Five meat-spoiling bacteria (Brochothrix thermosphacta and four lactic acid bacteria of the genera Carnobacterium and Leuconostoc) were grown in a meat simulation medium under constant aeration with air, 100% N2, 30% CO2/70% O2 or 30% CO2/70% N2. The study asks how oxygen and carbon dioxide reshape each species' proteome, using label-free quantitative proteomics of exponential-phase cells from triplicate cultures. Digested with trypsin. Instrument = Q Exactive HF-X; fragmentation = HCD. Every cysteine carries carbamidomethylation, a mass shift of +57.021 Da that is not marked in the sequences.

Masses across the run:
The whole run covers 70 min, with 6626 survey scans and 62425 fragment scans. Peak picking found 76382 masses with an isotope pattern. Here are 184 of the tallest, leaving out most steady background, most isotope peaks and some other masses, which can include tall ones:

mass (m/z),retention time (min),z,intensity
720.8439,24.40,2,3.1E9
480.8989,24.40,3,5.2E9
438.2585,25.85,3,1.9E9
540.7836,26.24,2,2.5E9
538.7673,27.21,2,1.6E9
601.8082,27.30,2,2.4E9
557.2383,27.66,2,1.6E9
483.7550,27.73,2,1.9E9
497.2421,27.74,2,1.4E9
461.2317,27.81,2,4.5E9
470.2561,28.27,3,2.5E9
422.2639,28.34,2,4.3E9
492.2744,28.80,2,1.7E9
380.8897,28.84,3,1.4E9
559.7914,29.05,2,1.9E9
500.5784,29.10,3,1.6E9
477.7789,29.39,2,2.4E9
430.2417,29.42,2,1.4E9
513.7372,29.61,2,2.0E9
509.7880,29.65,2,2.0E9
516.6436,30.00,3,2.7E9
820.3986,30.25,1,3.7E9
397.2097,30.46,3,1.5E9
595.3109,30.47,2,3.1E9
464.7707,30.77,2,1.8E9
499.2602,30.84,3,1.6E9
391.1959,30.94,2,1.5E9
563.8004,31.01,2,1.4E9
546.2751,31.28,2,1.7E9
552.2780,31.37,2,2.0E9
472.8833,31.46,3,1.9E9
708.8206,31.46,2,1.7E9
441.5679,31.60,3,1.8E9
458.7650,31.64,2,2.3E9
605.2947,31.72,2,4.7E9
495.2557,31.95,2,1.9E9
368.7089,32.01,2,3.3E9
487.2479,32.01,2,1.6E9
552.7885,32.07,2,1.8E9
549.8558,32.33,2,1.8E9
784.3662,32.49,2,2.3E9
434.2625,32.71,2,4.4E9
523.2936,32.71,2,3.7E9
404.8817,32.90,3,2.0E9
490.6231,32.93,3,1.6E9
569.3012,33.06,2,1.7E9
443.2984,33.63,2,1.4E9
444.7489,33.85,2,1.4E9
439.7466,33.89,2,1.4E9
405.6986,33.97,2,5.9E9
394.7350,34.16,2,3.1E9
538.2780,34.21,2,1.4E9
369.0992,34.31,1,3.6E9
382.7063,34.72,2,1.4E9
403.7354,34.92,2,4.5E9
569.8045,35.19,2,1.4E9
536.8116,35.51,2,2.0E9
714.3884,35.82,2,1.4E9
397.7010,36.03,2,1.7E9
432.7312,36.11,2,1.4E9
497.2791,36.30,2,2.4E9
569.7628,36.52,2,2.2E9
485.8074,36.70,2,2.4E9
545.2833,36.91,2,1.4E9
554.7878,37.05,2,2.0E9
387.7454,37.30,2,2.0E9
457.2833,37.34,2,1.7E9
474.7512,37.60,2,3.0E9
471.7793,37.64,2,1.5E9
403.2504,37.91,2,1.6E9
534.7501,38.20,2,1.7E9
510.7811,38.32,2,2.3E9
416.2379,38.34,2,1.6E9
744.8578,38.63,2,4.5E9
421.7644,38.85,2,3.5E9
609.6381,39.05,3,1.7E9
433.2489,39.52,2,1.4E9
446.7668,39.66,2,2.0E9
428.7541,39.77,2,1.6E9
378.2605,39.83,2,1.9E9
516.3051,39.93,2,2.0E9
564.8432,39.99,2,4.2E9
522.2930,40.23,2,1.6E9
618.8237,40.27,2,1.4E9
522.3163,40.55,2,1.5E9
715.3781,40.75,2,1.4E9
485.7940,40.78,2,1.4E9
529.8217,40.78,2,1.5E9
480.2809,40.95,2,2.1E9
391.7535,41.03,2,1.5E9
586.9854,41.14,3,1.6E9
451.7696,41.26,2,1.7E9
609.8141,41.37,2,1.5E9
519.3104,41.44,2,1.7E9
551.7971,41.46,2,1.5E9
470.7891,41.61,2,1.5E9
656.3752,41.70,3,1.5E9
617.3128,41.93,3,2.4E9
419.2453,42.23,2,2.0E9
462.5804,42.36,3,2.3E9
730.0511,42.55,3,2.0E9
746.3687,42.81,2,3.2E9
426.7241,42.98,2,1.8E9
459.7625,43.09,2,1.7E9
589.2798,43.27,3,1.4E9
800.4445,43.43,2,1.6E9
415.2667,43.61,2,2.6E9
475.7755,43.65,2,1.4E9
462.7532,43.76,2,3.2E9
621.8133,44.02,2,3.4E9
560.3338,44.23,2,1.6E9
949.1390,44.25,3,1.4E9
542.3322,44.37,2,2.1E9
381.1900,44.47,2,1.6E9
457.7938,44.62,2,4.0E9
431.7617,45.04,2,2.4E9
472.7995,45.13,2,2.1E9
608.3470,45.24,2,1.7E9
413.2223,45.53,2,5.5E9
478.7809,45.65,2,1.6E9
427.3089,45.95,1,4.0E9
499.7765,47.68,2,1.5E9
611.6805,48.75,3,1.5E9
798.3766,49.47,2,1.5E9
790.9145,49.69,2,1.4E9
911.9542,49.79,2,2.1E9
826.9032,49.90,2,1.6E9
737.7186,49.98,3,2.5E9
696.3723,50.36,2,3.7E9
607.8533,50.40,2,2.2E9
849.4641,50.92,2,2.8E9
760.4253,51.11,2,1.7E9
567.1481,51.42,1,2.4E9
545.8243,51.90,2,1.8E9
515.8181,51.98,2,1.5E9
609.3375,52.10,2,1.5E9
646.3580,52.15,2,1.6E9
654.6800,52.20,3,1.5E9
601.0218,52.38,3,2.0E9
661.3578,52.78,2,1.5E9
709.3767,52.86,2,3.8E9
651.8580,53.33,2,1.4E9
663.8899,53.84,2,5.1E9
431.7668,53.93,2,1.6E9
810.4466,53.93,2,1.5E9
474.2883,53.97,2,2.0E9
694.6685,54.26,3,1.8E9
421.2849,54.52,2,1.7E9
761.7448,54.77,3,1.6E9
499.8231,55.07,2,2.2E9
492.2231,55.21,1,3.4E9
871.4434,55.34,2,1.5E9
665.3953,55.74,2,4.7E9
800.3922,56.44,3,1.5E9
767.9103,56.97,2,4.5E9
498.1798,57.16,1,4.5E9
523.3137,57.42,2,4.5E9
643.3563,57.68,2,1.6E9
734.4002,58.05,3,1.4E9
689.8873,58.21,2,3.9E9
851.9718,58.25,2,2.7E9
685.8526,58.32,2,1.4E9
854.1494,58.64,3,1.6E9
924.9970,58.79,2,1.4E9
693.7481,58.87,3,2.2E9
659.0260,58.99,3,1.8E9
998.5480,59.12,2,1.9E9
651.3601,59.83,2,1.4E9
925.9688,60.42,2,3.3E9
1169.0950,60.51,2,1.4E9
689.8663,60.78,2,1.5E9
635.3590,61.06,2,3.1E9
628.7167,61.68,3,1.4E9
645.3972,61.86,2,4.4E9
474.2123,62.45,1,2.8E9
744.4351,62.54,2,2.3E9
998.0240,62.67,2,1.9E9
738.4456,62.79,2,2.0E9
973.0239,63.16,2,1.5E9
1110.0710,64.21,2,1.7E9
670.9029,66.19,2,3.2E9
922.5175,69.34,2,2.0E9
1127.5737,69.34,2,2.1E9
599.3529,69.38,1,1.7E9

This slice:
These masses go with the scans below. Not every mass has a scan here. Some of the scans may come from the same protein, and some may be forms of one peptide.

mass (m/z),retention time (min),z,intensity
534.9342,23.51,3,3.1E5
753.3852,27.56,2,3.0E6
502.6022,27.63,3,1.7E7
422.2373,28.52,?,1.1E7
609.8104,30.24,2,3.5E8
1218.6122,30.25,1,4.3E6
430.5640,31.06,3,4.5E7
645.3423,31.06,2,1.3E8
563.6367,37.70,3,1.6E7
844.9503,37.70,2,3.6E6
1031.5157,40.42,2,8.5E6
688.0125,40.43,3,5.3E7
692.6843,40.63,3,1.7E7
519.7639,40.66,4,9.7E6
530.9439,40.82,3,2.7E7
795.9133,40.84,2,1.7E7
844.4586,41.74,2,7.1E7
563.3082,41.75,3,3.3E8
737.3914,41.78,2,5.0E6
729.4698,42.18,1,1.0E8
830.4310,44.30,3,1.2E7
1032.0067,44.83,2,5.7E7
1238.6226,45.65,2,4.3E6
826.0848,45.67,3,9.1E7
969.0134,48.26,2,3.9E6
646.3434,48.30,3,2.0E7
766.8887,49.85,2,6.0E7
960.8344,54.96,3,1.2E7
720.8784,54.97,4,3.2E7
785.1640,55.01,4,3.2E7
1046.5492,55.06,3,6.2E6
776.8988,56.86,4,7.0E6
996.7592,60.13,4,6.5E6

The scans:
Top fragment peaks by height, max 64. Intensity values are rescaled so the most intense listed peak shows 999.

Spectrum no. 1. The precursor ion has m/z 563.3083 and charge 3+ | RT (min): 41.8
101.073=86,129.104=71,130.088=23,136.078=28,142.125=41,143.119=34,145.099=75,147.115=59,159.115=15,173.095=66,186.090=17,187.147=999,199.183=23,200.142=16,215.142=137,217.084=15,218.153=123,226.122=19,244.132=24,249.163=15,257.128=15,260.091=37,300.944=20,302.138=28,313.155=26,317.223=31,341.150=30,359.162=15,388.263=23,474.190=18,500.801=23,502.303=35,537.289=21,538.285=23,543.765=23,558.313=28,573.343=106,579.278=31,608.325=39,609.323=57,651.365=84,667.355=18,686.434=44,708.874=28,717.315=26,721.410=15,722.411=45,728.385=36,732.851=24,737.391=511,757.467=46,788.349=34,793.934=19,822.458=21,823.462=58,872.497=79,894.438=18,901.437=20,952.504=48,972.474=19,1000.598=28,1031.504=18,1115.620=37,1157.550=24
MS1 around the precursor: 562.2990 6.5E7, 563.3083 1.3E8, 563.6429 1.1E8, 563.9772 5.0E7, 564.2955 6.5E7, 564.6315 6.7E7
Peak assignments: y1 +K (147.115) | y2 +A (218.153) | y3 +V (317.223) | y3^2+ (159.115) | y4 +A (388.263) | y5 +N (502.303) | y6 +A (573.343) | y7 +I (686.434) | y8 +A (757.467) | y9 +D (872.497) | y10 +K (1000.598) | y10^2+ (500.801) | y11 +D (1115.620) | y11^2+ (558.313) | y13^2+ +SV (651.365) | y14^2+ +D (708.874) | y15^2+ +G (737.391) | y16^2+ +I (793.934) | b2 +TI (215.142) | y1-H2O (129.104) | y1-NH3 (130.088) | y2-H2O (200.142) | y15-H2O^2+ (728.385) | a2 (187.147) | internal AN (186.090) | internal DK (244.132) | internal ANA (257.128) | internal GDS (260.091) | internal DSV (302.138) | internal DKD (359.162)
Possible sequences: {"TIGDSVDKDAIANAVAK": 0.99}
From: CAP-Gly protein (RAK27_13375, A0AAW9K871)

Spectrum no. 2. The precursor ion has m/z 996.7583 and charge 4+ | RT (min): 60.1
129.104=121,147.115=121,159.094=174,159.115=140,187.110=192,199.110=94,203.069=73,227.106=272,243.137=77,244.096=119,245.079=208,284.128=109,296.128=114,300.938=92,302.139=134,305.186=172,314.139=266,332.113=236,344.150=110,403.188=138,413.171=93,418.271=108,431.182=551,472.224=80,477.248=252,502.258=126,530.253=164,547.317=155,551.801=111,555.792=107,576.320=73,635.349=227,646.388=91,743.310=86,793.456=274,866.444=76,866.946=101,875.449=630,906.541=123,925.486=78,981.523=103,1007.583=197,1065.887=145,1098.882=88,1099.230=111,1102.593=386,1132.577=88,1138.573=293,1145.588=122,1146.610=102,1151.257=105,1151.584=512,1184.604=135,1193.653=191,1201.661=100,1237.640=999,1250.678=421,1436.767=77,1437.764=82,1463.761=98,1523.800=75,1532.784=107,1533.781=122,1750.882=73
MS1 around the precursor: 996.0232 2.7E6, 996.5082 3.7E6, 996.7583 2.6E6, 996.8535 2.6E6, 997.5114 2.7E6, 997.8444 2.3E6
Peak assignments: y1 +K (147.115) | y5 (635.349) | y9 (1102.593) | y9^2+ (551.801) | y10 +V (1201.661) | y30^3+ (1151.257) | b2 +VS (187.110) | b3 +D (302.139) | b4 +E (431.182) | b5 +V (530.253) | y1-H2O (129.104) | b3-H2O (284.128) | b4-H2O (413.171) | a2 (159.115) | a4 (403.188) | a5 (502.258) | internal SDE (332.113) | internal DEV (344.150) | y30^3+ isotope (1151.584)
Possible sequences: {"VSDEVGTVNTSELQDNIDKYLKDTDVPELQPDYLK selected as M+3": 0.45, "VSDEVGTVN(+0.98)TSELQDNIDKYLKDTDVPELQPDYLK selected as M+2": 0.05, "VSDEVGTVNTSELQDN(+0.98)IDKYLKDTDVPELQPDYLK selected as M+2": 0.05, "something else": 0.45}
From: CAP-Gly protein (RAK27_13375, A0AAW9K871), if the peptide is right

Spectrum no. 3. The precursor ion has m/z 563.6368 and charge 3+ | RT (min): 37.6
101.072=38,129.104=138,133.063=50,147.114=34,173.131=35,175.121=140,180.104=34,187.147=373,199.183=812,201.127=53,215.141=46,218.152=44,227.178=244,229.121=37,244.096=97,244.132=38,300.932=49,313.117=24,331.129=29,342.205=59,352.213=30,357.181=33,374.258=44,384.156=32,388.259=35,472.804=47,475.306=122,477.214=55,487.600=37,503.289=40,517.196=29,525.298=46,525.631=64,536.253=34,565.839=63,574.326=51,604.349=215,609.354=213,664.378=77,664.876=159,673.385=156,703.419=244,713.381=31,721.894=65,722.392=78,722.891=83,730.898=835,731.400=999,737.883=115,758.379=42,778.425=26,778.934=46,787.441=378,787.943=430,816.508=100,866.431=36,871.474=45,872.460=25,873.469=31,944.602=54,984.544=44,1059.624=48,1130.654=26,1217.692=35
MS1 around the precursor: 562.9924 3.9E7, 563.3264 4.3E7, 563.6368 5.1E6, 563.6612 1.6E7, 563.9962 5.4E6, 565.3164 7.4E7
Relative to scan 1, this peptide measures about 0.99 Da heavier. The peaks in common include scan 1's b2, y1, y2 and y4. Shifted by that mass, divided by the ion's charge: that scan's y5 to 503.289, y6 to 574.326, y9 to 873.469, y15^2+ to 737.883.
Peak assignments: y1 +K (147.114) | y2 +A (218.152) | y4 +AV (388.259) | y5 +N(+0.98) (503.289) | y6 +A (574.326) | y9 +DAI (873.469) | y15^2+ (737.883) | b2 +TI (215.141) | y1-H2O (129.104) | y2-NH3 (201.127) | y10-NH3 (984.544) | a2 (187.147)
Possible sequences: {"TIGDSVDKDAIAN(+0.98)AVAK": 0.85, "something else": 0.15}
From: CAP-Gly protein (RAK27_13375, A0AAW9K871)

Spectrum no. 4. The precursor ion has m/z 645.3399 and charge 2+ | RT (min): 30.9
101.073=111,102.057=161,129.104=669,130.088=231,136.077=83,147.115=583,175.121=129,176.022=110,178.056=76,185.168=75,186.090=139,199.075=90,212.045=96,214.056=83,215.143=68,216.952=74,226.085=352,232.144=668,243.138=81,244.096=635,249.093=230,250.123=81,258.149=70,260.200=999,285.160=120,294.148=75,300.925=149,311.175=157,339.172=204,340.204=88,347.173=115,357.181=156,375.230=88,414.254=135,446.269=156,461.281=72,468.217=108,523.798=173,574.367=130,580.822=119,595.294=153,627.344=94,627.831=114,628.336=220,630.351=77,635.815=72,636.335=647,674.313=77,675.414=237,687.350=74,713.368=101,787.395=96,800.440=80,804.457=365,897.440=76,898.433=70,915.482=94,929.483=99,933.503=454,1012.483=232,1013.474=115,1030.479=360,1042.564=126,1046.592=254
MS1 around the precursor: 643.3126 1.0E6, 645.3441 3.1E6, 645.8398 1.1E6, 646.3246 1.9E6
Peak assignments: y1 +K (147.115) | y2 +L (260.200) | y3 +D (375.230) | y4 +A (446.269) | y5 +K (574.367) | y6 +T (675.414) | y7 +E (804.457) | y8 +E (933.503) | y9 +L (1046.592) | y9^2+ (523.798) | y10^2+ +N (580.822) | b2 +EN (244.096) | b3 +L (357.181) | b9 (1030.479) | y1-H2O (129.104) | y1-NH3 (130.088) | y8-H2O (915.482) | b2-H2O (226.085) | b3-H2O (339.172) | b4-H2O (468.217) | b8-H2O (897.440) | b8-NH3 (898.433) | b9-H2O (1012.483) | a1 (102.057) | p-H2O^2+ (636.335) | internal LE-CO (215.143) | internal LE (243.138)
Possible sequences: {"ENLEETKADLK": 0.99}
From: CAP-Gly protein (RAK27_13375, A0AAW9K871)

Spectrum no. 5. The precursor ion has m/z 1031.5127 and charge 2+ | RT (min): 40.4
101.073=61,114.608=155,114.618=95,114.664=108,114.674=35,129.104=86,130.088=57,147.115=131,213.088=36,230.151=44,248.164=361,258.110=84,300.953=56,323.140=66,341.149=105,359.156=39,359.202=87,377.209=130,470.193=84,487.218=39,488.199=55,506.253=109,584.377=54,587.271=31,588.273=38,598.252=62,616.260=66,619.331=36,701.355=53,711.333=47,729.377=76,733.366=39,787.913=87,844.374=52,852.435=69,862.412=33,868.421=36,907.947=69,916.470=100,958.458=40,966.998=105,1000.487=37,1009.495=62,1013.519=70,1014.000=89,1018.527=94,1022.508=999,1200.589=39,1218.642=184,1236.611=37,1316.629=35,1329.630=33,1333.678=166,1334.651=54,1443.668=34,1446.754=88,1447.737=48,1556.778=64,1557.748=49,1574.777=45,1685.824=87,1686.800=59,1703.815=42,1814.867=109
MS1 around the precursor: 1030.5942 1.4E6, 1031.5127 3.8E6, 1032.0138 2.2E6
Peak assignments: y1 +K (147.115) | y2 +T (248.164) | y3 +E (377.209) | y4 +E (506.253) | y5 +L (619.331) | y6 +N (733.366) | y7 +E (862.412) | y8 +R (1018.527) | y10 +TV (1218.642) | y11 +D (1333.678) | y12 +I (1446.754) | y13 +Q (1574.777) | y13^2+ (787.913) | y14 +E (1703.815) | y14^2+ (852.435) | y15^2+ +Q (916.470) | y16^2+ +T (966.998) | b3 +ETQ (359.156) | b4 +E (488.199) | b5 +Q (616.260) | b7 +ID (844.374) | b10 +TVR (1200.589) | b11 +E (1329.630) | b12 +N (1443.668) | b13 +L (1556.778) | b14 +E (1685.824) | b15 +E (1814.867) | b16^2+ +T (958.458) | y1-H2O (129.104) | y1-NH3 (130.088) | y2-H2O (230.151) | y3-H2O (359.202) | y8-H2O (1000.487) | y11-NH3 (1316.629) | y13-NH3 (1557.748) | y14-NH3 (1686.800) | y15-NH3^2+ (907.947) | b2-H2O (213.088) | b3-H2O (341.149) | b4-H2O (470.193) | b5-H2O (598.252) | b6-H2O (711.333) | p-H2O^2+ (1022.508) | internal QE (258.110) | internal TQEQ (487.218) | imm Q (101.073)
Possible sequences: {"ETQEQIDTVRENLEETK": 0.99}
From: CAP-Gly protein (RAK27_13375, A0AAW9K871)

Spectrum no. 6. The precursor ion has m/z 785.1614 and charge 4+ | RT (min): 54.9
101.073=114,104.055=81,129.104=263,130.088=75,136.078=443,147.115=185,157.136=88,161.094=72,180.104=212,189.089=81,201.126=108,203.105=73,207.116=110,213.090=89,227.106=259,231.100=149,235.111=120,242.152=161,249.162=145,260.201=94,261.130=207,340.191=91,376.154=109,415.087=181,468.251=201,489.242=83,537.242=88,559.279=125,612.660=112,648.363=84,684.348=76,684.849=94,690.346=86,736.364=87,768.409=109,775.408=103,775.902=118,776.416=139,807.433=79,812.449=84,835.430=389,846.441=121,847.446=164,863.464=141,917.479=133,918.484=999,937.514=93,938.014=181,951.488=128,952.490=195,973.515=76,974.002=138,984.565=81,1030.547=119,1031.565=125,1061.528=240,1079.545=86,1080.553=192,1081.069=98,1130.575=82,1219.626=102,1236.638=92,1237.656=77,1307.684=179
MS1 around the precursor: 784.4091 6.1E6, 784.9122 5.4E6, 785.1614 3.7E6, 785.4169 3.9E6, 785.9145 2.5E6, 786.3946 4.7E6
Peak assignments: y1 +K (147.115) | y2 +I (260.201) | y6 (648.363) | y7 +Q (776.416) | y8 +S (863.464) | y11 +DQL (1219.626) | y14^2+ +YLK (812.449) | y16^2+ +PD (918.484) | y16^3+ (612.660) | y20^3+ (768.409) | b6 (736.364) | b7 +V (835.430) | b9 +PE (1061.528) | y1-H2O (129.104) | y1-NH3 (130.088) | y8-NH3 (846.441) | y17-H2O^2+ (973.515) | y17-NH3^2+ (974.002) | y18-NH3^2+ (1030.547) | b16-NH3^2+ (951.488) | b21-H2O^2+ (1236.638) | a2 (249.162) | a7 (807.433) | internal LS (201.126) | internal PD (213.090) | internal PE (227.106) | internal LQ (242.152) | internal PEL (340.191) | internal PDY (376.154) | internal PELQ (468.251) | internal PDYL (489.242) | imm Q (101.073) | imm Y (136.078)
Possible sequences: {"YLKDTDVPELQPDYLKDQLSQATDTIK": 0.90}
From: CAP-Gly protein (RAK27_13375, A0AAW9K871)

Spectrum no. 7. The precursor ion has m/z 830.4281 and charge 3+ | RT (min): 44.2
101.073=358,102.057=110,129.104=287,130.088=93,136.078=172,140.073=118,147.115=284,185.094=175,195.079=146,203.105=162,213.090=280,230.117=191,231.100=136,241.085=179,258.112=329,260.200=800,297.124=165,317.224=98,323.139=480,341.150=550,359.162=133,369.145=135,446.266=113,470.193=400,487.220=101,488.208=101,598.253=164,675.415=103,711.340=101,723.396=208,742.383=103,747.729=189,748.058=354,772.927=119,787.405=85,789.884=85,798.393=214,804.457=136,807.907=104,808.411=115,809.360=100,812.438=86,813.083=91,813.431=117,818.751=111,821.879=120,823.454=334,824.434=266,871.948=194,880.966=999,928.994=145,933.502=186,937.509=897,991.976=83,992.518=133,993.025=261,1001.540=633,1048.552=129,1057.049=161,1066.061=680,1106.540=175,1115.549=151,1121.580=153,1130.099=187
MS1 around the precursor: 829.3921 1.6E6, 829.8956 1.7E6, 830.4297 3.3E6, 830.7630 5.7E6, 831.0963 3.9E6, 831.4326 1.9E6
Compared with scan 5, the neutral mass is about 427.25 Da heavier. The peaks in common include that scan's b3, b4 and y1. Moved by the same mass, divided by the ion's charge: scan 5's y2 to 675.415 (y6 here), y3 to 804.457 (y7 here), y4 to 933.502 (y8 here), y13^2+ to 1001.540 (y17^2+ here), y14^2+ to 1066.061 (y18^2+ here).
Peak assignments: y1 +K (147.115) | y2 +L (260.200) | y4 +AD (446.266) | y6 +TK (675.415) | y7 +E (804.457) | y8 +E (933.502) | y12^2+ (723.396) | y13^2+ +V (772.927) | y14^2+ +T (823.454) | y15^2+ +D (880.966) | y16^2+ +I (937.509) | y17^2+ +Q (1001.540) | y18^2+ +E (1066.061) | y19^2+ +Q (1130.099) | b2 +ET (231.100) | b3 +Q (359.162) | b4 +E (488.208) | b19^2+ (1115.549) | y1-H2O (129.104) | y1-NH3 (130.088) | y16-NH3^2+ (928.994) | y17-NH3^2+ (993.025) | y18-H2O^2+ (1057.049) | y19-NH3^2+ (1121.580) | b2-H2O (213.090) | b3-H2O (341.150) | b4-H2O (470.193) | b5-H2O (598.253) | b6-H2O (711.340) | b19-H2O^2+ (1106.540) | a1 (102.057) | a2 (203.105) | internal TQ (230.117) | internal QE (258.112) | internal TQEQ (487.220) | imm Q (101.073)
Possible sequences: {"ETQEQIDTVRENLEETKADLK": 0.99}
From: CAP-Gly protein (RAK27_13375, A0AAW9K871)

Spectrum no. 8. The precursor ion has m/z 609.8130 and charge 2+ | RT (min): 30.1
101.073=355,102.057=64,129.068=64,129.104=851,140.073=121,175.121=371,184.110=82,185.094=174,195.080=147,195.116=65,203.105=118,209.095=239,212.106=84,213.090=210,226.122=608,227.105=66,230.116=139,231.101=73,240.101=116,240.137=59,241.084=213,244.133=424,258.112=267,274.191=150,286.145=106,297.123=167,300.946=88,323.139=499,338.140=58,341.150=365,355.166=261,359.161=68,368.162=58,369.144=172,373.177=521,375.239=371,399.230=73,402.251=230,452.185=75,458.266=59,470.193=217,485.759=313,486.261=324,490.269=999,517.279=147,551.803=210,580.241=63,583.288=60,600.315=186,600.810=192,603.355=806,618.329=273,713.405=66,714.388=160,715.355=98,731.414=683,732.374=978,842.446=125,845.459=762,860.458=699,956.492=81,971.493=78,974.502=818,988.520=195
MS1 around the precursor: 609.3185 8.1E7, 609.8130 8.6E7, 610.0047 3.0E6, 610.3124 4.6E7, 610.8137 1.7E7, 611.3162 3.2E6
Against scan 5, this peptide measures about 843.40 Da lighter. Shared peaks include that scan's b3. Shifted by that mass: scan 5's y8 to 175.121 (y1 here), y10 to 375.239 (y3 here), y11 to 490.269 (y4 here), y12 to 603.355 (y5 here).
Peak assignments: y1 +R (175.121) | y2 +V (274.191) | y3 +T (375.239) | y4 +D (490.269) | y5 +I (603.355) | y6 +Q (731.414) | y7 +E (860.458) | y8 +Q (988.520) | b2 +ET (231.101) | b3 +Q (359.161) | y6-H2O (713.405) | y6-NH3 (714.388) | y7-H2O (842.446) | y8-NH3 (971.493) | y8-H2O^2+ (485.759) | b2-H2O (213.090) | b3-H2O (341.150) | b4-H2O (470.193) | a1 (102.057) | a2 (203.105) | p-H2O^2+ (600.810) | imm Q (101.073)
Possible sequences: {"ETQEQIDTVR": 0.99}
From: CAP-Gly protein (RAK27_13375, A0AAW9K871)
Probable second peptide in the scan: DKEINTDNLR [z=2] - b2 (244.133) | b3 (373.177) | y3 (402.251) | b4 (486.261) | y4 (517.279) | y5 (618.329) | y6 (732.374) | y7 (845.459) | y8 (974.502)

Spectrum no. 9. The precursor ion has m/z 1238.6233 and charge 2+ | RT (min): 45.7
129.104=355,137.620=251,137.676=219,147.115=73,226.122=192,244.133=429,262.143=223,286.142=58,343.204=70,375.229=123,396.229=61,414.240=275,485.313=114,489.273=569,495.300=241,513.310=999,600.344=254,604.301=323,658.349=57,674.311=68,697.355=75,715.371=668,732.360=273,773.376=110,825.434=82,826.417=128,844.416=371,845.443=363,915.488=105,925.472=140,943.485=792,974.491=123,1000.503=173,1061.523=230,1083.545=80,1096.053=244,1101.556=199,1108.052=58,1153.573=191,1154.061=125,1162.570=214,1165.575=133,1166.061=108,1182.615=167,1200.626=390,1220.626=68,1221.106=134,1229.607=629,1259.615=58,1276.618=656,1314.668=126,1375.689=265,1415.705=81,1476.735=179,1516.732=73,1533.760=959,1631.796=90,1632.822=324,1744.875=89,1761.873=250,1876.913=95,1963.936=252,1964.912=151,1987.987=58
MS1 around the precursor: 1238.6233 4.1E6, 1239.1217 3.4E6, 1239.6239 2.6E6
Peak assignments: y1 +K (147.115) | y2 +D (262.143) | y3 +I (375.229) | y4 +N (489.273) | y5 +D (604.301) | y6 +Q (732.360) | y7 +L (845.443) | y8 +E (974.491) | y9 +S (1061.523) | y10 +T (1162.570) | y11 +N (1276.618) | y12 +V (1375.689) | y13 +T (1476.735) | y14 +G (1533.760) | y15 +V (1632.822) | y16 +E (1761.873) | y17 +D (1876.913) | y18 +S (1963.936) | y20^2+ +KV (1096.053) | y21^2+ +D (1153.573) | b3 +GID (286.142) | b4 +K (414.240) | b5 +V (513.310) | b6 +S (600.344) | b7 +D (715.371) | b8 +E (844.416) | b9 +V (943.485) | b10 +G (1000.503) | b11 +T (1101.556) | b12 +V (1200.626) | b13 +N (1314.668) | b16 +TSE (1631.796) | b17 +L (1744.875) | b19 +QD (1987.987) | b21^2+ +NI (1108.052) | b22^2+ +D (1165.575) | y1-H2O (129.104) | y2-H2O (244.133) | y14-NH3 (1516.732) | b4-H2O (396.229) | b5-H2O (495.300) | b7-H2O (697.355) | b9-H2O (925.472) | b11-H2O (1083.545) | b12-H2O (1182.615) | a5 (485.313) | a9 (915.488) | p-H2O^2+ (1229.607) | internal DKV (343.204)
Possible sequences: {"GIDKVSDEVGTVNTSELQDNIDK": 0.99}
From: CAP-Gly protein (RAK27_13375, A0AAW9K871)

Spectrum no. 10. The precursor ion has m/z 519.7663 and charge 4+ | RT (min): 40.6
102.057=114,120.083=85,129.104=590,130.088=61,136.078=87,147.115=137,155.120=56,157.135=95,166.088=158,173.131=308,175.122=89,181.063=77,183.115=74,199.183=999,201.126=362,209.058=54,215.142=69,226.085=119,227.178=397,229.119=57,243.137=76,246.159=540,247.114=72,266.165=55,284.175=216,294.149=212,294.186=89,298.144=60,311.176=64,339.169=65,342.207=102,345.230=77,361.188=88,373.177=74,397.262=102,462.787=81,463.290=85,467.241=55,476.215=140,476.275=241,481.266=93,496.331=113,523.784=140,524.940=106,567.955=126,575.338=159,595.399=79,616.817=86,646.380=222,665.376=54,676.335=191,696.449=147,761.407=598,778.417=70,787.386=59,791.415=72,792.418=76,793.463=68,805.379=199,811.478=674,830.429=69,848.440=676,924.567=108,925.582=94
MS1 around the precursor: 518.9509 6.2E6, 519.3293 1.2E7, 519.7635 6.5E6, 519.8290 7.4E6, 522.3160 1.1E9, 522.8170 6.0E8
Peak assignments: y1 +R (175.122) | y2 +A (246.159) | y3 +D (361.188) | y4 +D (476.215) | y6 +SI (676.335) | y7 +E (805.379) | y8^2+ +K (467.241) | y9^2+ +L (523.784) | y11^2+ +AD (616.817) | b2-H2O (226.085) | b3-H2O (339.169) | a1 (102.057)
Possible sequences: {"ENLEETKADLKESIDDAR": 0.99}
From: CAP-Gly protein (RAK27_13375, A0AAW9K871)
Probable second peptide in the scan: LLDTVVIHK [z=2] - y1 (147.115) | b2 (227.178) | y2 (284.175) | b3 (342.207) | y3 (397.262) | y4 (496.331) | y5 (595.399) | y6 (696.449) | y7 (811.478) | y8 (924.567)

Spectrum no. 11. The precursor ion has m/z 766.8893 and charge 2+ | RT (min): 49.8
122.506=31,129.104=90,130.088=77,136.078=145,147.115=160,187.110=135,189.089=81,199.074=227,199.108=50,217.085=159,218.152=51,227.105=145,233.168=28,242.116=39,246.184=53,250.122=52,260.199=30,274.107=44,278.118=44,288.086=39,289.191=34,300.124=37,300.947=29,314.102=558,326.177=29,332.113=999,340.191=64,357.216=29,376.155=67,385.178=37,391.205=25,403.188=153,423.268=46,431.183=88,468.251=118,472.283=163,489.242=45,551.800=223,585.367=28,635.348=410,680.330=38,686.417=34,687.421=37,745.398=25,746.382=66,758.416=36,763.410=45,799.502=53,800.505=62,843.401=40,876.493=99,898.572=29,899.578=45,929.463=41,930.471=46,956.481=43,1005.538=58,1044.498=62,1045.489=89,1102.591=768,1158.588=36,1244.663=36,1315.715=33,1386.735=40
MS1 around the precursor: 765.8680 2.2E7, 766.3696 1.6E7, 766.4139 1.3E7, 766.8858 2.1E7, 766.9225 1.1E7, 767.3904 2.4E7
Peak assignments: y1 +K (147.115) | y2 +L (260.199) | y3 +Y (423.268) | y5 +PD (635.348) | y6 +Q (763.410) | y7 +L (876.493) | y8 +E (1005.538) | y9 +P (1102.591) | y9^2+ (551.800) | b2 +DT (217.085) | b3 +D (332.113) | b4 +V (431.183) | y1-H2O (129.104) | y1-NH3 (130.088) | y6-H2O (745.398) | y6-NH3 (746.382) | b2-H2O (199.074) | b3-H2O (314.102) | a2 (189.089) | a4 (403.188) | internal PE-CO (199.108) | internal PE (227.105) | internal VPE (326.177) | internal PEL (340.191) | internal PDY (376.155) | internal PELQ (468.251) | internal PDYL (489.242) | internal PELQPD (680.330) | imm Y (136.078)
Possible sequences: {"DTDVPELQPDYLK": 0.99}
From: CAP-Gly protein (RAK27_13375, A0AAW9K871)
Probable second peptide in the scan: YGNGNQVLTLPEVK [z=2] - y2 (246.184) | y4 (472.283) | y5 (585.367) | y6 (686.417) | y7 (799.502) | y8 (898.572)

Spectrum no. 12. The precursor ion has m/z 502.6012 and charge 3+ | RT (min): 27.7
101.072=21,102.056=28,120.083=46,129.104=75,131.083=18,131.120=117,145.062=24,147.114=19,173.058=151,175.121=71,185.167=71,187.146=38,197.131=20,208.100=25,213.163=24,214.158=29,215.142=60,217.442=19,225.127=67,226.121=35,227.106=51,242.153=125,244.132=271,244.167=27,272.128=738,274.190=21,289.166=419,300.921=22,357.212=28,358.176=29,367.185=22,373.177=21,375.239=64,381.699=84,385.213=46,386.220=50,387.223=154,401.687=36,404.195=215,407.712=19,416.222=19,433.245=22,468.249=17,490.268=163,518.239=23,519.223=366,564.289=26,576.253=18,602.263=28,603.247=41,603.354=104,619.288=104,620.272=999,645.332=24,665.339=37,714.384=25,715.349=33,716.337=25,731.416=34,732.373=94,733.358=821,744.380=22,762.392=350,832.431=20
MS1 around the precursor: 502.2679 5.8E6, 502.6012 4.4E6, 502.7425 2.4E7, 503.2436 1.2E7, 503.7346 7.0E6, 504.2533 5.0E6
Peak assignments: y1 +R (175.121) | y2 +V (274.190) | y3 +T (375.239) | y4 +D (490.268) | y5 +I (603.354) | y6 +Q (731.416) | b4 (416.222) | b6 +TQ (645.332) | y6-NH3 (714.384) | y6-H2O^2+ (357.212) | y11-NH3^2+ (665.339) | a2 (131.083) | imm Q (101.072) | imm E (102.056)
Possible sequences: {"ASKETQEQIDTVR selected as M+1": 0.90}
From: CAP-Gly protein (RAK27_13375, A0AAW9K871)

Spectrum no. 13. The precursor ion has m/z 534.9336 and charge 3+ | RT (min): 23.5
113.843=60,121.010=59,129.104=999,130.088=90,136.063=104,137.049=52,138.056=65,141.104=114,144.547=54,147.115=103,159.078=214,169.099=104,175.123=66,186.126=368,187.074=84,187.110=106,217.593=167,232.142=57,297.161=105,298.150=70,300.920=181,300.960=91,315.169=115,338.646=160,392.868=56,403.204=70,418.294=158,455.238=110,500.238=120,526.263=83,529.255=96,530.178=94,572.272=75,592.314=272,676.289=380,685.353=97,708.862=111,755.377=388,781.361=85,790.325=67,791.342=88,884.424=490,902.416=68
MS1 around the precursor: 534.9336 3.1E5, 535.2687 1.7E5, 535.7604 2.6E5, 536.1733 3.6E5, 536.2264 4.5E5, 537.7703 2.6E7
Peak assignments: y1 +K (147.115) | y6 (676.289) | y6^2+ (338.646) | y7 +N (790.325) | y13^2+ (708.862) | b2 +DA (187.074) | b6 (572.272) | b7 +L (685.353) | y1-H2O (129.104) | y1-NH3 (130.088) | b9-H2O^2+ (455.238) | a2 (159.078) | p-NH3^3+ (529.255) | internal GKE-H2O (297.161) | internal GKE (315.169) | internal PDDSD (530.178)
Possible sequences: {"DAGKEALKNPDDSDK": 0.90}
From: CAP-Gly protein (RAK27_13375, A0AAW9K871)

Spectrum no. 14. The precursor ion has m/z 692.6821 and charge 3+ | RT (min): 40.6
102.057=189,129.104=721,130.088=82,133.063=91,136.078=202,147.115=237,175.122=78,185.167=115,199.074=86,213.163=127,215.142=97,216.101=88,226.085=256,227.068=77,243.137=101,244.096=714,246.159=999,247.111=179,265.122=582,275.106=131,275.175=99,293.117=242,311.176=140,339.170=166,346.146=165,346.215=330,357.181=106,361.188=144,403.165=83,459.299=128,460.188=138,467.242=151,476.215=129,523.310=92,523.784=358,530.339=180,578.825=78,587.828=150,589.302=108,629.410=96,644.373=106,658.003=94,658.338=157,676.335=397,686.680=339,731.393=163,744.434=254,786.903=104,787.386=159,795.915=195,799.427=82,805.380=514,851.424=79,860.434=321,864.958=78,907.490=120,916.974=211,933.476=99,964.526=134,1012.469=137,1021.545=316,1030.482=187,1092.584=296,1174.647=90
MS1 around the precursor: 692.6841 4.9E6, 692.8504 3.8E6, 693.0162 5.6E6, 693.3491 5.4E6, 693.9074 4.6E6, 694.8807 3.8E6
The same neutral mass as scan 10, at another charge and at about the same time. Shared peaks include that scan's y1, y2, y3, y4, y6, y7, y8^2+ and y9^2+.
Peak assignments: y1 +R (175.122) | y2 +A (246.159) | y3 +D (361.188) | y4 +D (476.215) | y5 +I (589.302) | y6 +S (676.335) | y7 +E (805.380) | y8 +K (933.476) | y8^2+ (467.242) | y9^2+ +L (523.784) | y13^2+ (731.393) | y14^2+ +E (795.915) | y15^2+ +E (860.434) | y16^2+ +L (916.974) | b2 +EN (244.096) | b3 +L (357.181) | b9 (1030.482) | y14-H2O^2+ (786.903) | y15-H2O^2+ (851.424) | b2-H2O (226.085) | b2-NH3 (227.068) | b3-H2O (339.170) | b9-H2O (1012.469) | a1 (102.057) | a2 (216.101) | p-H2O^3+ (686.680) | internal LE-CO (215.142) | internal LE (243.137)
Possible sequences: {"ENLEETKADLKESIDDAR": 0.99}
From: CAP-Gly protein (RAK27_13375, A0AAW9K871)

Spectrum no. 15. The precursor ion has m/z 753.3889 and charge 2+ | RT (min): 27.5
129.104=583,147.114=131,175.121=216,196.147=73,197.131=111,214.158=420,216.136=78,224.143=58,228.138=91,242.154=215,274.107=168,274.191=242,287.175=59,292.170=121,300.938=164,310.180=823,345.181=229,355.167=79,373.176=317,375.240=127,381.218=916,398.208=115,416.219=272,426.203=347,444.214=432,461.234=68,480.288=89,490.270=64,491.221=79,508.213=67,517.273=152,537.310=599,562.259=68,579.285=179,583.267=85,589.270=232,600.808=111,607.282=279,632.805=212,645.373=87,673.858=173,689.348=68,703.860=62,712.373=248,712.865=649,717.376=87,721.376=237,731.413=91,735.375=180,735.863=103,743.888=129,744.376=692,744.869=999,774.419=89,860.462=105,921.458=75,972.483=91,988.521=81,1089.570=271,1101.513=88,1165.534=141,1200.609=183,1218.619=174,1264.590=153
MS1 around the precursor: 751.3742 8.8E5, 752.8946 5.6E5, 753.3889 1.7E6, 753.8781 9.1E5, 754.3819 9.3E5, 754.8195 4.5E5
Peak assignments: y1 +R (175.121) | y2 +V (274.191) | y3 +T (375.240) | y4 +D (490.270) | y6 +QI (731.413) | y7 +E (860.462) | y8 +Q (988.521) | y9 +T (1089.570) | y10 +E (1218.619) | y11^2+ +K (673.858) | y12^2+ +S (717.376) | b3 +ASK (287.175) | b4 +E (416.219) | b5 +T (517.273) | y10-H2O (1200.609) | y10-H2O^2+ (600.808) | b4-H2O (398.208) | p-H2O^2+ (743.888) | p-NH3^2+ (744.376) | internal SKE (345.181)
Possible sequences: {"ASKETQEQIDTVR selected as M+1": 0.90}
From: CAP-Gly protein (RAK27_13375, A0AAW9K871)

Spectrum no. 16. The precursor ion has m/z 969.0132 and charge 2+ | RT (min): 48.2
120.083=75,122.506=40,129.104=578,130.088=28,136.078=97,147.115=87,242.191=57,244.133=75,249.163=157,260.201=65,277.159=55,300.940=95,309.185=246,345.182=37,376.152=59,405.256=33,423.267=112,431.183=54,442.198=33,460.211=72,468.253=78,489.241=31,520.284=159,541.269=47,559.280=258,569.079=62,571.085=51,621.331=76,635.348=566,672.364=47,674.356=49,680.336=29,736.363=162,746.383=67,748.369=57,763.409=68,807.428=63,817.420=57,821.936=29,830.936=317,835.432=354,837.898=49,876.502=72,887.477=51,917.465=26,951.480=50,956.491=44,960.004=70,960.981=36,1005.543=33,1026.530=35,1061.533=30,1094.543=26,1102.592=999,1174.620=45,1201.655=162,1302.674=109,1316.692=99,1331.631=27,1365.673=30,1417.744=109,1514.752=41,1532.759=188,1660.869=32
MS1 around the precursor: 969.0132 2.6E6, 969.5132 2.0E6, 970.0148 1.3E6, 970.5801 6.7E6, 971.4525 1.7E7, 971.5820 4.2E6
Relative to scan 11, the neutral mass is about 404.25 Da heavier. Recurring here: scan 11's y1, y2, y3, y5, y6, y7, y8 and y9. Shifted by that mass: scan 11's b2 to 621.331 (b5 here), b3 to 736.363 (b6 here), b4 to 835.432 (b7 here).
Peak assignments: y1 +K (147.115) | y2 +L (260.201) | y3 +Y (423.267) | y5 +PD (635.348) | y6 +Q (763.409) | y7 +L (876.502) | y8 +E (1005.543) | y9 +P (1102.592) | y10 +V (1201.655) | y11 +D (1316.692) | y12 +T (1417.744) | y13 +D (1532.759) | y14 +K (1660.869) | y14^2+ (830.936) | y15^2+ +L (887.477) | b2 +YL (277.159) | b3 +K (405.256) | b4 +D (520.284) | b5 +T (621.331) | b6 +D (736.363) | b7 +V (835.432) | b9 +PE (1061.533) | b10 +L (1174.620) | b11 +Q (1302.674) | b13 +PD (1514.752) | y1-H2O (129.104) | y1-NH3 (130.088) | y2-H2O (242.191) | y6-NH3 (746.383) | y14-H2O^2+ (821.936) | b7-H2O (817.420) | a2 (249.163) | p-H2O^2+ (960.004) | internal KD (244.133) | internal KDT (345.182) | internal DTDV (431.183) | internal KDTD (460.211) | internal PELQ (468.253) | internal PDYL (489.241) | internal PELQPD (680.336) | imm Y (136.078)
Possible sequences: {"YLKDTDVPELQPDYLK": 0.99}
From: CAP-Gly protein (RAK27_13375, A0AAW9K871)

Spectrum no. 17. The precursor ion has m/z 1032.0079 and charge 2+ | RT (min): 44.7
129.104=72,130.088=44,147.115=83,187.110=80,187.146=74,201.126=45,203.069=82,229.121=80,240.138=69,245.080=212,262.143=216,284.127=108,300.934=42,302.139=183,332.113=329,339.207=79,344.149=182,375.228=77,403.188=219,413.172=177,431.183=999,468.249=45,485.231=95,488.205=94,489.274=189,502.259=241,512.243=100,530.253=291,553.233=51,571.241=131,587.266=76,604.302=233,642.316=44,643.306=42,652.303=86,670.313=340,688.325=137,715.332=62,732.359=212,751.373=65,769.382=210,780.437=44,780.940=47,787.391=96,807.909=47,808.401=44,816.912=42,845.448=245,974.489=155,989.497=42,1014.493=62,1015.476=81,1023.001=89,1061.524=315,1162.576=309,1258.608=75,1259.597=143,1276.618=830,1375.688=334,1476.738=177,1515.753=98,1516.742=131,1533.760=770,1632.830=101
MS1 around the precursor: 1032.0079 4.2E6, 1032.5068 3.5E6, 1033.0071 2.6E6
Relative to scan 9, this peptide measures about 413.23 Da lighter. Recurring here: scan 9's y8, y9, y10, y11, y12, y13, y14 and y15. Moved by the same mass: that scan's b6 to 187.110 (b2 here), b7 to 302.139 (b3 here), b8 to 431.183 (b4 here), b9 to 530.253 (b5 here), b11 to 688.325 (b7 here).
Peak assignments: y1 +K (147.115) | y2 +D (262.143) | y3 +I (375.228) | y4 +N (489.274) | y5 +D (604.302) | y6 +Q (732.359) | y7 +L (845.448) | y8 +E (974.489) | y9 +S (1061.524) | y10 +T (1162.576) | y11 +N (1276.618) | y12 +V (1375.688) | y13 +T (1476.738) | y14 +G (1533.760) | y15 +V (1632.830) | y15^2+ (816.912) | b2 +VS (187.110) | b3 +D (302.139) | b4 +E (431.183) | b5 +V (530.253) | b7 +GT (688.325) | b8 +V (787.391) | y1-H2O (129.104) | y1-NH3 (130.088) | y6-NH3 (715.332) | y11-H2O (1258.608) | y11-NH3 (1259.597) | y14-H2O (1515.753) | y14-NH3 (1516.742) | y15-H2O^2+ (807.909) | y15-NH3^2+ (808.401) | b3-H2O (284.127) | b4-H2O (413.172) | b5-H2O (512.243) | b7-H2O (670.313) | b8-H2O (769.382) | a4 (403.188) | a5 (502.259) | p-H2O^2+ (1023.001) | internal TV (201.126) | internal SD (203.069) | internal EV (229.121) | internal DE (245.080) | internal SDE (332.113) | internal DEV (344.149)
Possible sequences: {"VSDEVGTVNTSELQDNIDK": 0.99}
From: CAP-Gly protein (RAK27_13375, A0AAW9K871)

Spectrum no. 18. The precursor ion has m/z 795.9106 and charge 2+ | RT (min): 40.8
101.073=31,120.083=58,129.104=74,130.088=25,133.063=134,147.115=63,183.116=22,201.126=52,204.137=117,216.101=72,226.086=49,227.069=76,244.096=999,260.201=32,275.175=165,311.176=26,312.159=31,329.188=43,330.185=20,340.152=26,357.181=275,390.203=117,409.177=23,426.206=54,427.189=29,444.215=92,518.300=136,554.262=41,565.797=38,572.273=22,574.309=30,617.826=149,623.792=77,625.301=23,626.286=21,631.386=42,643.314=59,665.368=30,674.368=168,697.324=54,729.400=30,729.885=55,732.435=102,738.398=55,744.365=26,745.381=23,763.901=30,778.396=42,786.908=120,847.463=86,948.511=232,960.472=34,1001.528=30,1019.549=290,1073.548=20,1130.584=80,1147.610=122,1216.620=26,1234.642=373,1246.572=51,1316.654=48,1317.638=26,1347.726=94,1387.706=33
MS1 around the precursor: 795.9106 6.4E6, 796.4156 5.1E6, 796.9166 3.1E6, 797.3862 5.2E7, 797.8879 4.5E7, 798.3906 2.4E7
Peak assignments: y1 +K (147.115) | y2 +G (204.137) | y3 +A (275.175) | y4 +D (390.203) | y5 +K (518.300) | y6 +I (631.386) | y7 +T (732.435) | y8 +D (847.463) | y9 +T (948.511) | y10 +A (1019.549) | y11 +Q (1147.610) | y11^2+ (574.309) | y12 +S (1234.642) | y12^2+ (617.826) | y13 +L (1347.726) | y13^2+ (674.368) | y14^2+ +Q (738.398) | b2 +DQ (244.096) | b3 +L (357.181) | b4 +S (444.215) | b5 +Q (572.273) | b6 +A (643.314) | b7 +T (744.365) | b12 (1316.654) | y1-H2O (129.104) | y1-NH3 (130.088) | y11-NH3 (1130.584) | y11-NH3^2+ (565.797) | y13-H2O^2+ (665.368) | y14-H2O^2+ (729.400) | y14-NH3^2+ (729.885) | b2-H2O (226.086) | b2-NH3 (227.069) | b3-NH3 (340.152) | b4-H2O (426.206) | b4-NH3 (427.189) | b5-H2O (554.262) | b6-H2O (625.301) | b6-NH3 (626.286) | a2 (216.101) | a3 (329.188) | p-H2O^2+ (786.908) | internal LS-H2O (183.116) | internal LS (201.126) | imm Q (101.073)
Possible sequences: {"DQLSQATDTIKDAGK": 0.99}
From: CAP-Gly protein (RAK27_13375, A0AAW9K871)

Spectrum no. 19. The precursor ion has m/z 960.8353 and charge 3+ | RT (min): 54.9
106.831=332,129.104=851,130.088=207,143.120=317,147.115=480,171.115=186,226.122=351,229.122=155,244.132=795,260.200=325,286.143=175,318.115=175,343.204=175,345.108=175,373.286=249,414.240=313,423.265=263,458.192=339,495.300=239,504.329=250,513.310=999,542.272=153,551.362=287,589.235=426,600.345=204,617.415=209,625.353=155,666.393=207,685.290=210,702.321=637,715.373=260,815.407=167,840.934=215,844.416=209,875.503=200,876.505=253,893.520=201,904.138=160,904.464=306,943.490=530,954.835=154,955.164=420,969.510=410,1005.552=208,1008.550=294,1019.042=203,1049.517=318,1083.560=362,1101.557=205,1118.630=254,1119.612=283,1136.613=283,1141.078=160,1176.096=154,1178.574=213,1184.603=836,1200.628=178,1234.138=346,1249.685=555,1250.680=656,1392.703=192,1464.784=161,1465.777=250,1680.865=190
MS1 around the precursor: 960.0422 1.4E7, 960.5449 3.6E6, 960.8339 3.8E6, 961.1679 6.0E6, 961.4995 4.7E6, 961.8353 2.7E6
Relative to scan 9, the neutral mass is about 404.25 Da heavier. Recurring here: that scan's b5, b6, b7, b8, b9, b11, b12 and y1. Shifted by that mass: that scan's y2 to 666.393 (y5 here), y4 to 893.520 (y7 here), y5 to 1008.550 (y8 here), y6 to 1136.613 (y9 here), y7 to 1249.685 (y10 here).
Peak assignments: y1 +K (147.115) | y2 +L (260.200) | y3 +Y (423.265) | y4 +K (551.362) | y5 +D (666.393) | y7 +NI (893.520) | y8 +D (1008.550) | y9 +Q (1136.613) | y10 +L (1249.685) | y10^2+ (625.353) | y12 +SE (1465.777) | y14 +NT (1680.865) | y14^2+ (840.934) | y17^2+ +GTV (969.510) | y18^2+ +V (1019.042) | y19^2+ +E (1083.560) | y20^2+ +D (1141.078) | y21^2+ +S (1184.603) | y22^2+ +V (1234.138) | b2 +GI (171.115) | b3 +D (286.143) | b4 +K (414.240) | b5 +V (513.310) | b6 +S (600.345) | b7 +D (715.373) | b8 +E (844.416) | b9 +V (943.490) | b11 +GT (1101.557) | b12 +V (1200.628) | y1-H2O (129.104) | y1-NH3 (130.088) | y7-H2O (875.503) | b5-H2O (495.300) | b11-H2O^2+ (542.272) | a2 (143.120) | p-H2O^3+ (954.835) | p-NH3^3+ (955.164) | internal ID (229.122) | internal DK (244.132) | internal DKV (343.204) | internal DNID (458.192) | y10 isotope (1250.680)
Possible sequences: {"GIDKVSDEVGTVNTSELQDNIDKYLK": 0.99}
From: CAP-Gly protein (RAK27_13375, A0AAW9K871)

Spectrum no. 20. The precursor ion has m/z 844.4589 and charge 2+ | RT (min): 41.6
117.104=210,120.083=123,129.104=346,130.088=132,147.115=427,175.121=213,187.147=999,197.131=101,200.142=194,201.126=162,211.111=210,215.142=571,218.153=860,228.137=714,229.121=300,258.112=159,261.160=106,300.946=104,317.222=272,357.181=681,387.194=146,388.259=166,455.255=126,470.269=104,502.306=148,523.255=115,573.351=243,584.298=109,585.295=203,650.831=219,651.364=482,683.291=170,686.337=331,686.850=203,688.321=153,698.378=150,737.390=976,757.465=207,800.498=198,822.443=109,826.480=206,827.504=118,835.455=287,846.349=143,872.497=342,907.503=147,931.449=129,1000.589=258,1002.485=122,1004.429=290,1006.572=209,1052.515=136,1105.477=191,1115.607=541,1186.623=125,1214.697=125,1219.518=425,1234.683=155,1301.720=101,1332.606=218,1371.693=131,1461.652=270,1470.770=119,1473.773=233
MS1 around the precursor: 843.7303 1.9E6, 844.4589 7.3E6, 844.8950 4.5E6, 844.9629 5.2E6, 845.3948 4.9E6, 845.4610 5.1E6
Same neutral mass as scan 1, in a different charge state and at about the same time. Shared peaks include that scan's y3, y4, y5, y8, y9, y10, y13^2+ and y15^2+.
Peak assignments: y1 +K (147.115) | y2 +A (218.153) | y3 +V (317.222) | y4 +A (388.259) | y5 +N (502.306) | y8 +AIA (757.465) | y9 +D (872.497) | y10 +K (1000.589) | y12 +VD (1214.697) | y13 +S (1301.720) | y13^2+ (651.364) | y15 +GD (1473.773) | y15^2+ (737.390) | b2 +TI (215.142) | b4 +GD (387.194) | b7 +SVD (688.321) | b9 +KD (931.449) | b10 +A (1002.485) | b13^2+ +IAN (650.831) | b14 +A (1371.693) | b15 +V (1470.770) | y1-H2O (129.104) | y1-NH3 (130.088) | y2-H2O (200.142) | y2-NH3 (201.126) | b2-H2O (197.131) | b12-NH3^2+ (585.295) | a2 (187.147) | p-H2O^2+ (835.455)
Possible sequences: {"TIGDSVDKDAIANAVAK": 0.99}
From: CAP-Gly protein (RAK27_13375, A0AAW9K871)
Probable second peptide in the scan: VQEINTGTYCFDNK [z=2] - b2 (228.137) | y2 (261.160) | b3 (357.181) | b4 (470.269) | y4 (523.255) | y5 (683.291) | y8 (1004.429) | y9 (1105.477) | y10 (1219.518) | y11 (1332.606) | y12 (1461.652)

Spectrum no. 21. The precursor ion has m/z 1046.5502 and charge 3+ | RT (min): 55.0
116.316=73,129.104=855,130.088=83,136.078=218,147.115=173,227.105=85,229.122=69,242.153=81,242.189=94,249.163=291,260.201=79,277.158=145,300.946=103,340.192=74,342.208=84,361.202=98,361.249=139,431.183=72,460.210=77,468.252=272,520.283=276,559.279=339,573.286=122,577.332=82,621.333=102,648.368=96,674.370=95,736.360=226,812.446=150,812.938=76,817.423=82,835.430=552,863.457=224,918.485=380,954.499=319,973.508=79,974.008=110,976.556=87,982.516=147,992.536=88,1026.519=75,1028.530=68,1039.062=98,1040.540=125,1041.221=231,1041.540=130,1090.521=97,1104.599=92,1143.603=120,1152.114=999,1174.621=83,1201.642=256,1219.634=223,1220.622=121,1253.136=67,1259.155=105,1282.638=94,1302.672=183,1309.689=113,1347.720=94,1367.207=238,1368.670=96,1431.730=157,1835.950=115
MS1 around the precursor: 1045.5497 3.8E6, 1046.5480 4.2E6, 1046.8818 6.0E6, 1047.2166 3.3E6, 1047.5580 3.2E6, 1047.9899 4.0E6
Same neutral mass as scan 6, in a different charge state and at about the same time. Recurring here: that scan's b7, y1, y2, y6, y8, y11, y14^2+ and y16^2+.
Peak assignments: y1 +K (147.115) | y2 +I (260.201) | y3 +T (361.249) | y5 +TD (577.332) | y6 +A (648.368) | y8 +SQ (863.457) | y10 +QL (1104.599) | y11 +D (1219.634) | y12 +K (1347.720) | y12^2+ (674.370) | y14^2+ +YL (812.446) | y16 +PD (1835.950) | y16^2+ (918.485) | y17^2+ +Q (982.516) | y18^2+ +L (1039.062) | y20^2+ +PE (1152.114) | y21^2+ +V (1201.642) | y22^2+ +D (1259.155) | y23^2+ +T (1309.689) | y24^2+ +D (1367.207) | y25^3+ +K (954.499) | b2 +YL (277.158) | b4 +KD (520.283) | b5 +T (621.333) | b6 +D (736.360) | b7 +V (835.430) | b10 +PEL (1174.621) | b11 +Q (1302.672) | y1-H2O (129.104) | y1-NH3 (130.088) | y2-H2O (242.189) | y17-H2O^2+ (973.508) | y17-NH3^2+ (974.008) | y20-NH3^2+ (1143.603) | b7-H2O (817.423) | a2 (249.163) | p-H2O^3+ (1040.540) | internal PE (227.105) | internal LQ (242.153) | internal PEL (340.192) | internal DTDV (431.183) | internal KDTD (460.210) | internal PELQ (468.252) | imm Y (136.078)
Possible sequences: {"YLKDTDVPELQPDYLKDQLSQATDTIK": 0.99}
From: CAP-Gly protein (RAK27_13375, A0AAW9K871)

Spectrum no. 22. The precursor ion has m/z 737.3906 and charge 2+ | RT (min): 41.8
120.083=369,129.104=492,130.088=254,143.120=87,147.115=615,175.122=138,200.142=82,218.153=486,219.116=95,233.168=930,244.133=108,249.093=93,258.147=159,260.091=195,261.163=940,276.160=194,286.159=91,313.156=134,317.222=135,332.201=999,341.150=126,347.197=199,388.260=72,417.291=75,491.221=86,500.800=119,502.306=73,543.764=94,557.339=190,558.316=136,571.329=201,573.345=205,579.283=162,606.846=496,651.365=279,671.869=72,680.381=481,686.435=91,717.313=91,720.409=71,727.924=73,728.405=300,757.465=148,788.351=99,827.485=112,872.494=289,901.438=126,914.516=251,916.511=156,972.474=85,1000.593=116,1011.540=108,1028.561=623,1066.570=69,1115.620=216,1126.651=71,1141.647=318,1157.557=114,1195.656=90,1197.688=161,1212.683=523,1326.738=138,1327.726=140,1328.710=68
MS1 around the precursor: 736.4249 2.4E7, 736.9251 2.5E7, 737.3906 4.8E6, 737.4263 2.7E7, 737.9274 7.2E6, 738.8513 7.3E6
Compared with scan 1, the neutral mass is about 214.14 Da lighter. The two peak together, so the shorter may have broken off the longer in the ion source. Recurring here: scan 1's y7, y8, y9, y10, y10^2+, y11, y11^2+ and y13^2+.
Peak assignments: y1 +K (147.115) | y2 +A (218.153) | y3 +V (317.222) | y4 +A (388.260) | y5 +N (502.306) | y6 +A (573.345) | y7 +I (686.435) | y8 +A (757.465) | y9 +D (872.494) | y10 +K (1000.593) | y10^2+ (500.800) | y11 +D (1115.620) | y11^2+ (558.316) | y13^2+ +SV (651.365) | b3 +GDS (260.091) | b7 (717.313) | b8 +A (788.351) | b9 +I (901.438) | b10 +A (972.474) | b11^2+ +N (543.764) | b12 +A (1157.557) | b12^2+ (579.283) | y1-H2O (129.104) | y1-NH3 (130.088) | y2-H2O (200.142) | b4-H2O (341.150)
Possible sequences: {"GDSVDKDAIANAVAK": 0.99}
From: CAP-Gly protein (RAK27_13375, A0AAW9K871)

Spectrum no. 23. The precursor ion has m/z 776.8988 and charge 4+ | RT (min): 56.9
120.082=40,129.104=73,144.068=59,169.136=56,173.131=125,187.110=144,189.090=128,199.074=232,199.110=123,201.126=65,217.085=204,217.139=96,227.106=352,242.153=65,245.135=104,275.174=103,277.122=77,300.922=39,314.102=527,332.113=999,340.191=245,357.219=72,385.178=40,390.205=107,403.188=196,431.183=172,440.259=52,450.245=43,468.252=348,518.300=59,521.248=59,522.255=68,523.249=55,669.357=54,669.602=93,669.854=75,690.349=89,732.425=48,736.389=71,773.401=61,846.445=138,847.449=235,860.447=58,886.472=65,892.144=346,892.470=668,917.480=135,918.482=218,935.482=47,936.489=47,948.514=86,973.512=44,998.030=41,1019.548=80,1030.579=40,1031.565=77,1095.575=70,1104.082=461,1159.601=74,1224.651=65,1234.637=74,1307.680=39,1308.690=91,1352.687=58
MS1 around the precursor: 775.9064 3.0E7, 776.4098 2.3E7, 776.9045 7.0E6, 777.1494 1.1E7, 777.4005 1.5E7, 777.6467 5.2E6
Relative to scan 18, the neutral mass is about 1513.76 Da heavier. Shared peaks include scan 18's y3, y4, y5, y7, y9, y10 and y12.
Peak assignments: y3 +AGK (275.174) | y4 +D (390.205) | y5 +K (518.300) | y7 +TI (732.425) | y9 +TD (948.514) | y10 +A (1019.548) | y12 +SQ (1234.637) | y18^2+ (998.030) | y20^2+ +PD (1104.082) | y20^3+ (736.389) | y22^2+ +LQ (1224.651) | y24^3+ +PE (892.144) | b2 +DT (217.085) | b3 +D (332.113) | b4 +V (431.183) | y1-H2O (129.104) | y2-NH3 (187.110) | y20-NH3^2+ (1095.575) | y21-NH3^2+ (1159.601) | b2-H2O (199.074) | b3-H2O (314.102) | a2 (189.090) | a4 (403.188) | internal LS-CO (173.131) | internal PE-CO (199.110) | internal LS (201.126) | internal PE (227.106) | internal LQ (242.153) | internal PEL (340.191) | internal LKD (357.219) | internal PELQ (468.252) | y24^3+ isotope (892.470)
Possible sequences: {"DTDVPELQPDYLKDQLSQATDTIKDAGK": 0.99}
From: CAP-Gly protein (RAK27_13375, A0AAW9K871)
Probable second peptide in the scan: IMFEIAGVSEEVAR [z=2] - b2 (245.135) | b4 (521.248) | y6 (690.349) | y8 (846.445) | y9 (917.480)

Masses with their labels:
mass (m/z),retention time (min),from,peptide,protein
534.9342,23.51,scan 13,DAGKEALKNPDDSDK,CAP-Gly protein (A0AAW9K871)
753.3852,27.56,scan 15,ASKETQEQIDTVR selected as M+1,CAP-Gly protein (A0AAW9K871)
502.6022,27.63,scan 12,ASKETQEQIDTVR selected as M+1,CAP-Gly protein (A0AAW9K871)
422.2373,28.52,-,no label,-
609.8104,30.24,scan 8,ETQEQIDTVR,CAP-Gly protein (A0AAW9K871)
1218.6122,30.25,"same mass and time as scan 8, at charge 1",ETQEQIDTVR,CAP-Gly protein (A0AAW9K871)
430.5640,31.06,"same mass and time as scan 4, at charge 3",ENLEETKADLK,CAP-Gly protein (A0AAW9K871)
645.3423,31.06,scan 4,ENLEETKADLK,CAP-Gly protein (A0AAW9K871)
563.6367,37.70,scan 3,TIGDSVDKDAIAN(+0.98)AVAK,CAP-Gly protein (A0AAW9K871)
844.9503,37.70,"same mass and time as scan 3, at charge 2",TIGDSVDKDAIAN(+0.98)AVAK,CAP-Gly protein (A0AAW9K871)
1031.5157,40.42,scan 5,ETQEQIDTVRENLEETK,CAP-Gly protein (A0AAW9K871)
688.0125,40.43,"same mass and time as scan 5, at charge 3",ETQEQIDTVRENLEETK,CAP-Gly protein (A0AAW9K871)
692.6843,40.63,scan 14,ENLEETKADLKESIDDAR,CAP-Gly protein (A0AAW9K871)
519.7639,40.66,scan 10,ENLEETKADLKESIDDAR,CAP-Gly protein (A0AAW9K871)
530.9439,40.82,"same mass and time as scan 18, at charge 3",DQLSQATDTIKDAGK,CAP-Gly protein (A0AAW9K871)
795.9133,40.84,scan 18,DQLSQATDTIKDAGK,CAP-Gly protein (A0AAW9K871)
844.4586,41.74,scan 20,TIGDSVDKDAIANAVAK,CAP-Gly protein (A0AAW9K871)
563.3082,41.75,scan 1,TIGDSVDKDAIANAVAK,CAP-Gly protein (A0AAW9K871)
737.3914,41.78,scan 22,GDSVDKDAIANAVAK,CAP-Gly protein (A0AAW9K871)
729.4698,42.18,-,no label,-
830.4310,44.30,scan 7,ETQEQIDTVRENLEETKADLK,CAP-Gly protein (A0AAW9K871)
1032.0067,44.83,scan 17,VSDEVGTVNTSELQDNIDK,CAP-Gly protein (A0AAW9K871)
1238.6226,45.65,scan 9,GIDKVSDEVGTVNTSELQDNIDK,CAP-Gly protein (A0AAW9K871)
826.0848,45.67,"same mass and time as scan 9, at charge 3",GIDKVSDEVGTVNTSELQDNIDK,CAP-Gly protein (A0AAW9K871)
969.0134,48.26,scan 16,YLKDTDVPELQPDYLK,CAP-Gly protein (A0AAW9K871)
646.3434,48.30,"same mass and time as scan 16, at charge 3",YLKDTDVPELQPDYLK,CAP-Gly protein (A0AAW9K871)
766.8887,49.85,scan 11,DTDVPELQPDYLK,CAP-Gly protein (A0AAW9K871)
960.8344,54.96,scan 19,GIDKVSDEVGTVNTSELQDNIDKYLK,CAP-Gly protein (A0AAW9K871)
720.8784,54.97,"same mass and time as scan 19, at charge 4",GIDKVSDEVGTVNTSELQDNIDKYLK,CAP-Gly protein (A0AAW9K871)
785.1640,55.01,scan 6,YLKDTDVPELQPDYLKDQLSQATDTIK,CAP-Gly protein (A0AAW9K871)
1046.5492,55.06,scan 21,YLKDTDVPELQPDYLKDQLSQATDTIK,CAP-Gly protein (A0AAW9K871)
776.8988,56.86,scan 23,DTDVPELQPDYLKDQLSQATDTIKDAGK,CAP-Gly protein (A0AAW9K871)
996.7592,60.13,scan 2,VSDEVGTVNTSELQDNIDKYLKDTDVPELQPDYLK selected as M+3 (only a guess),"CAP-Gly protein (A0AAW9K871), if the peptide is right"

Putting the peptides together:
- Scans 1, 3, 4, 5, 6, 7, 8, 9, 10, 11, 12, 13, 14, 15, 16, 17, 18, 19, 20, 21, 22 and 23: 17 peptides of CAP-Gly protein (RAK27_13375, A0AAW9K871). These scans cover residues 153-217, 232-248 and 271-301 of its 349 residues. Scan 2 may belong here too.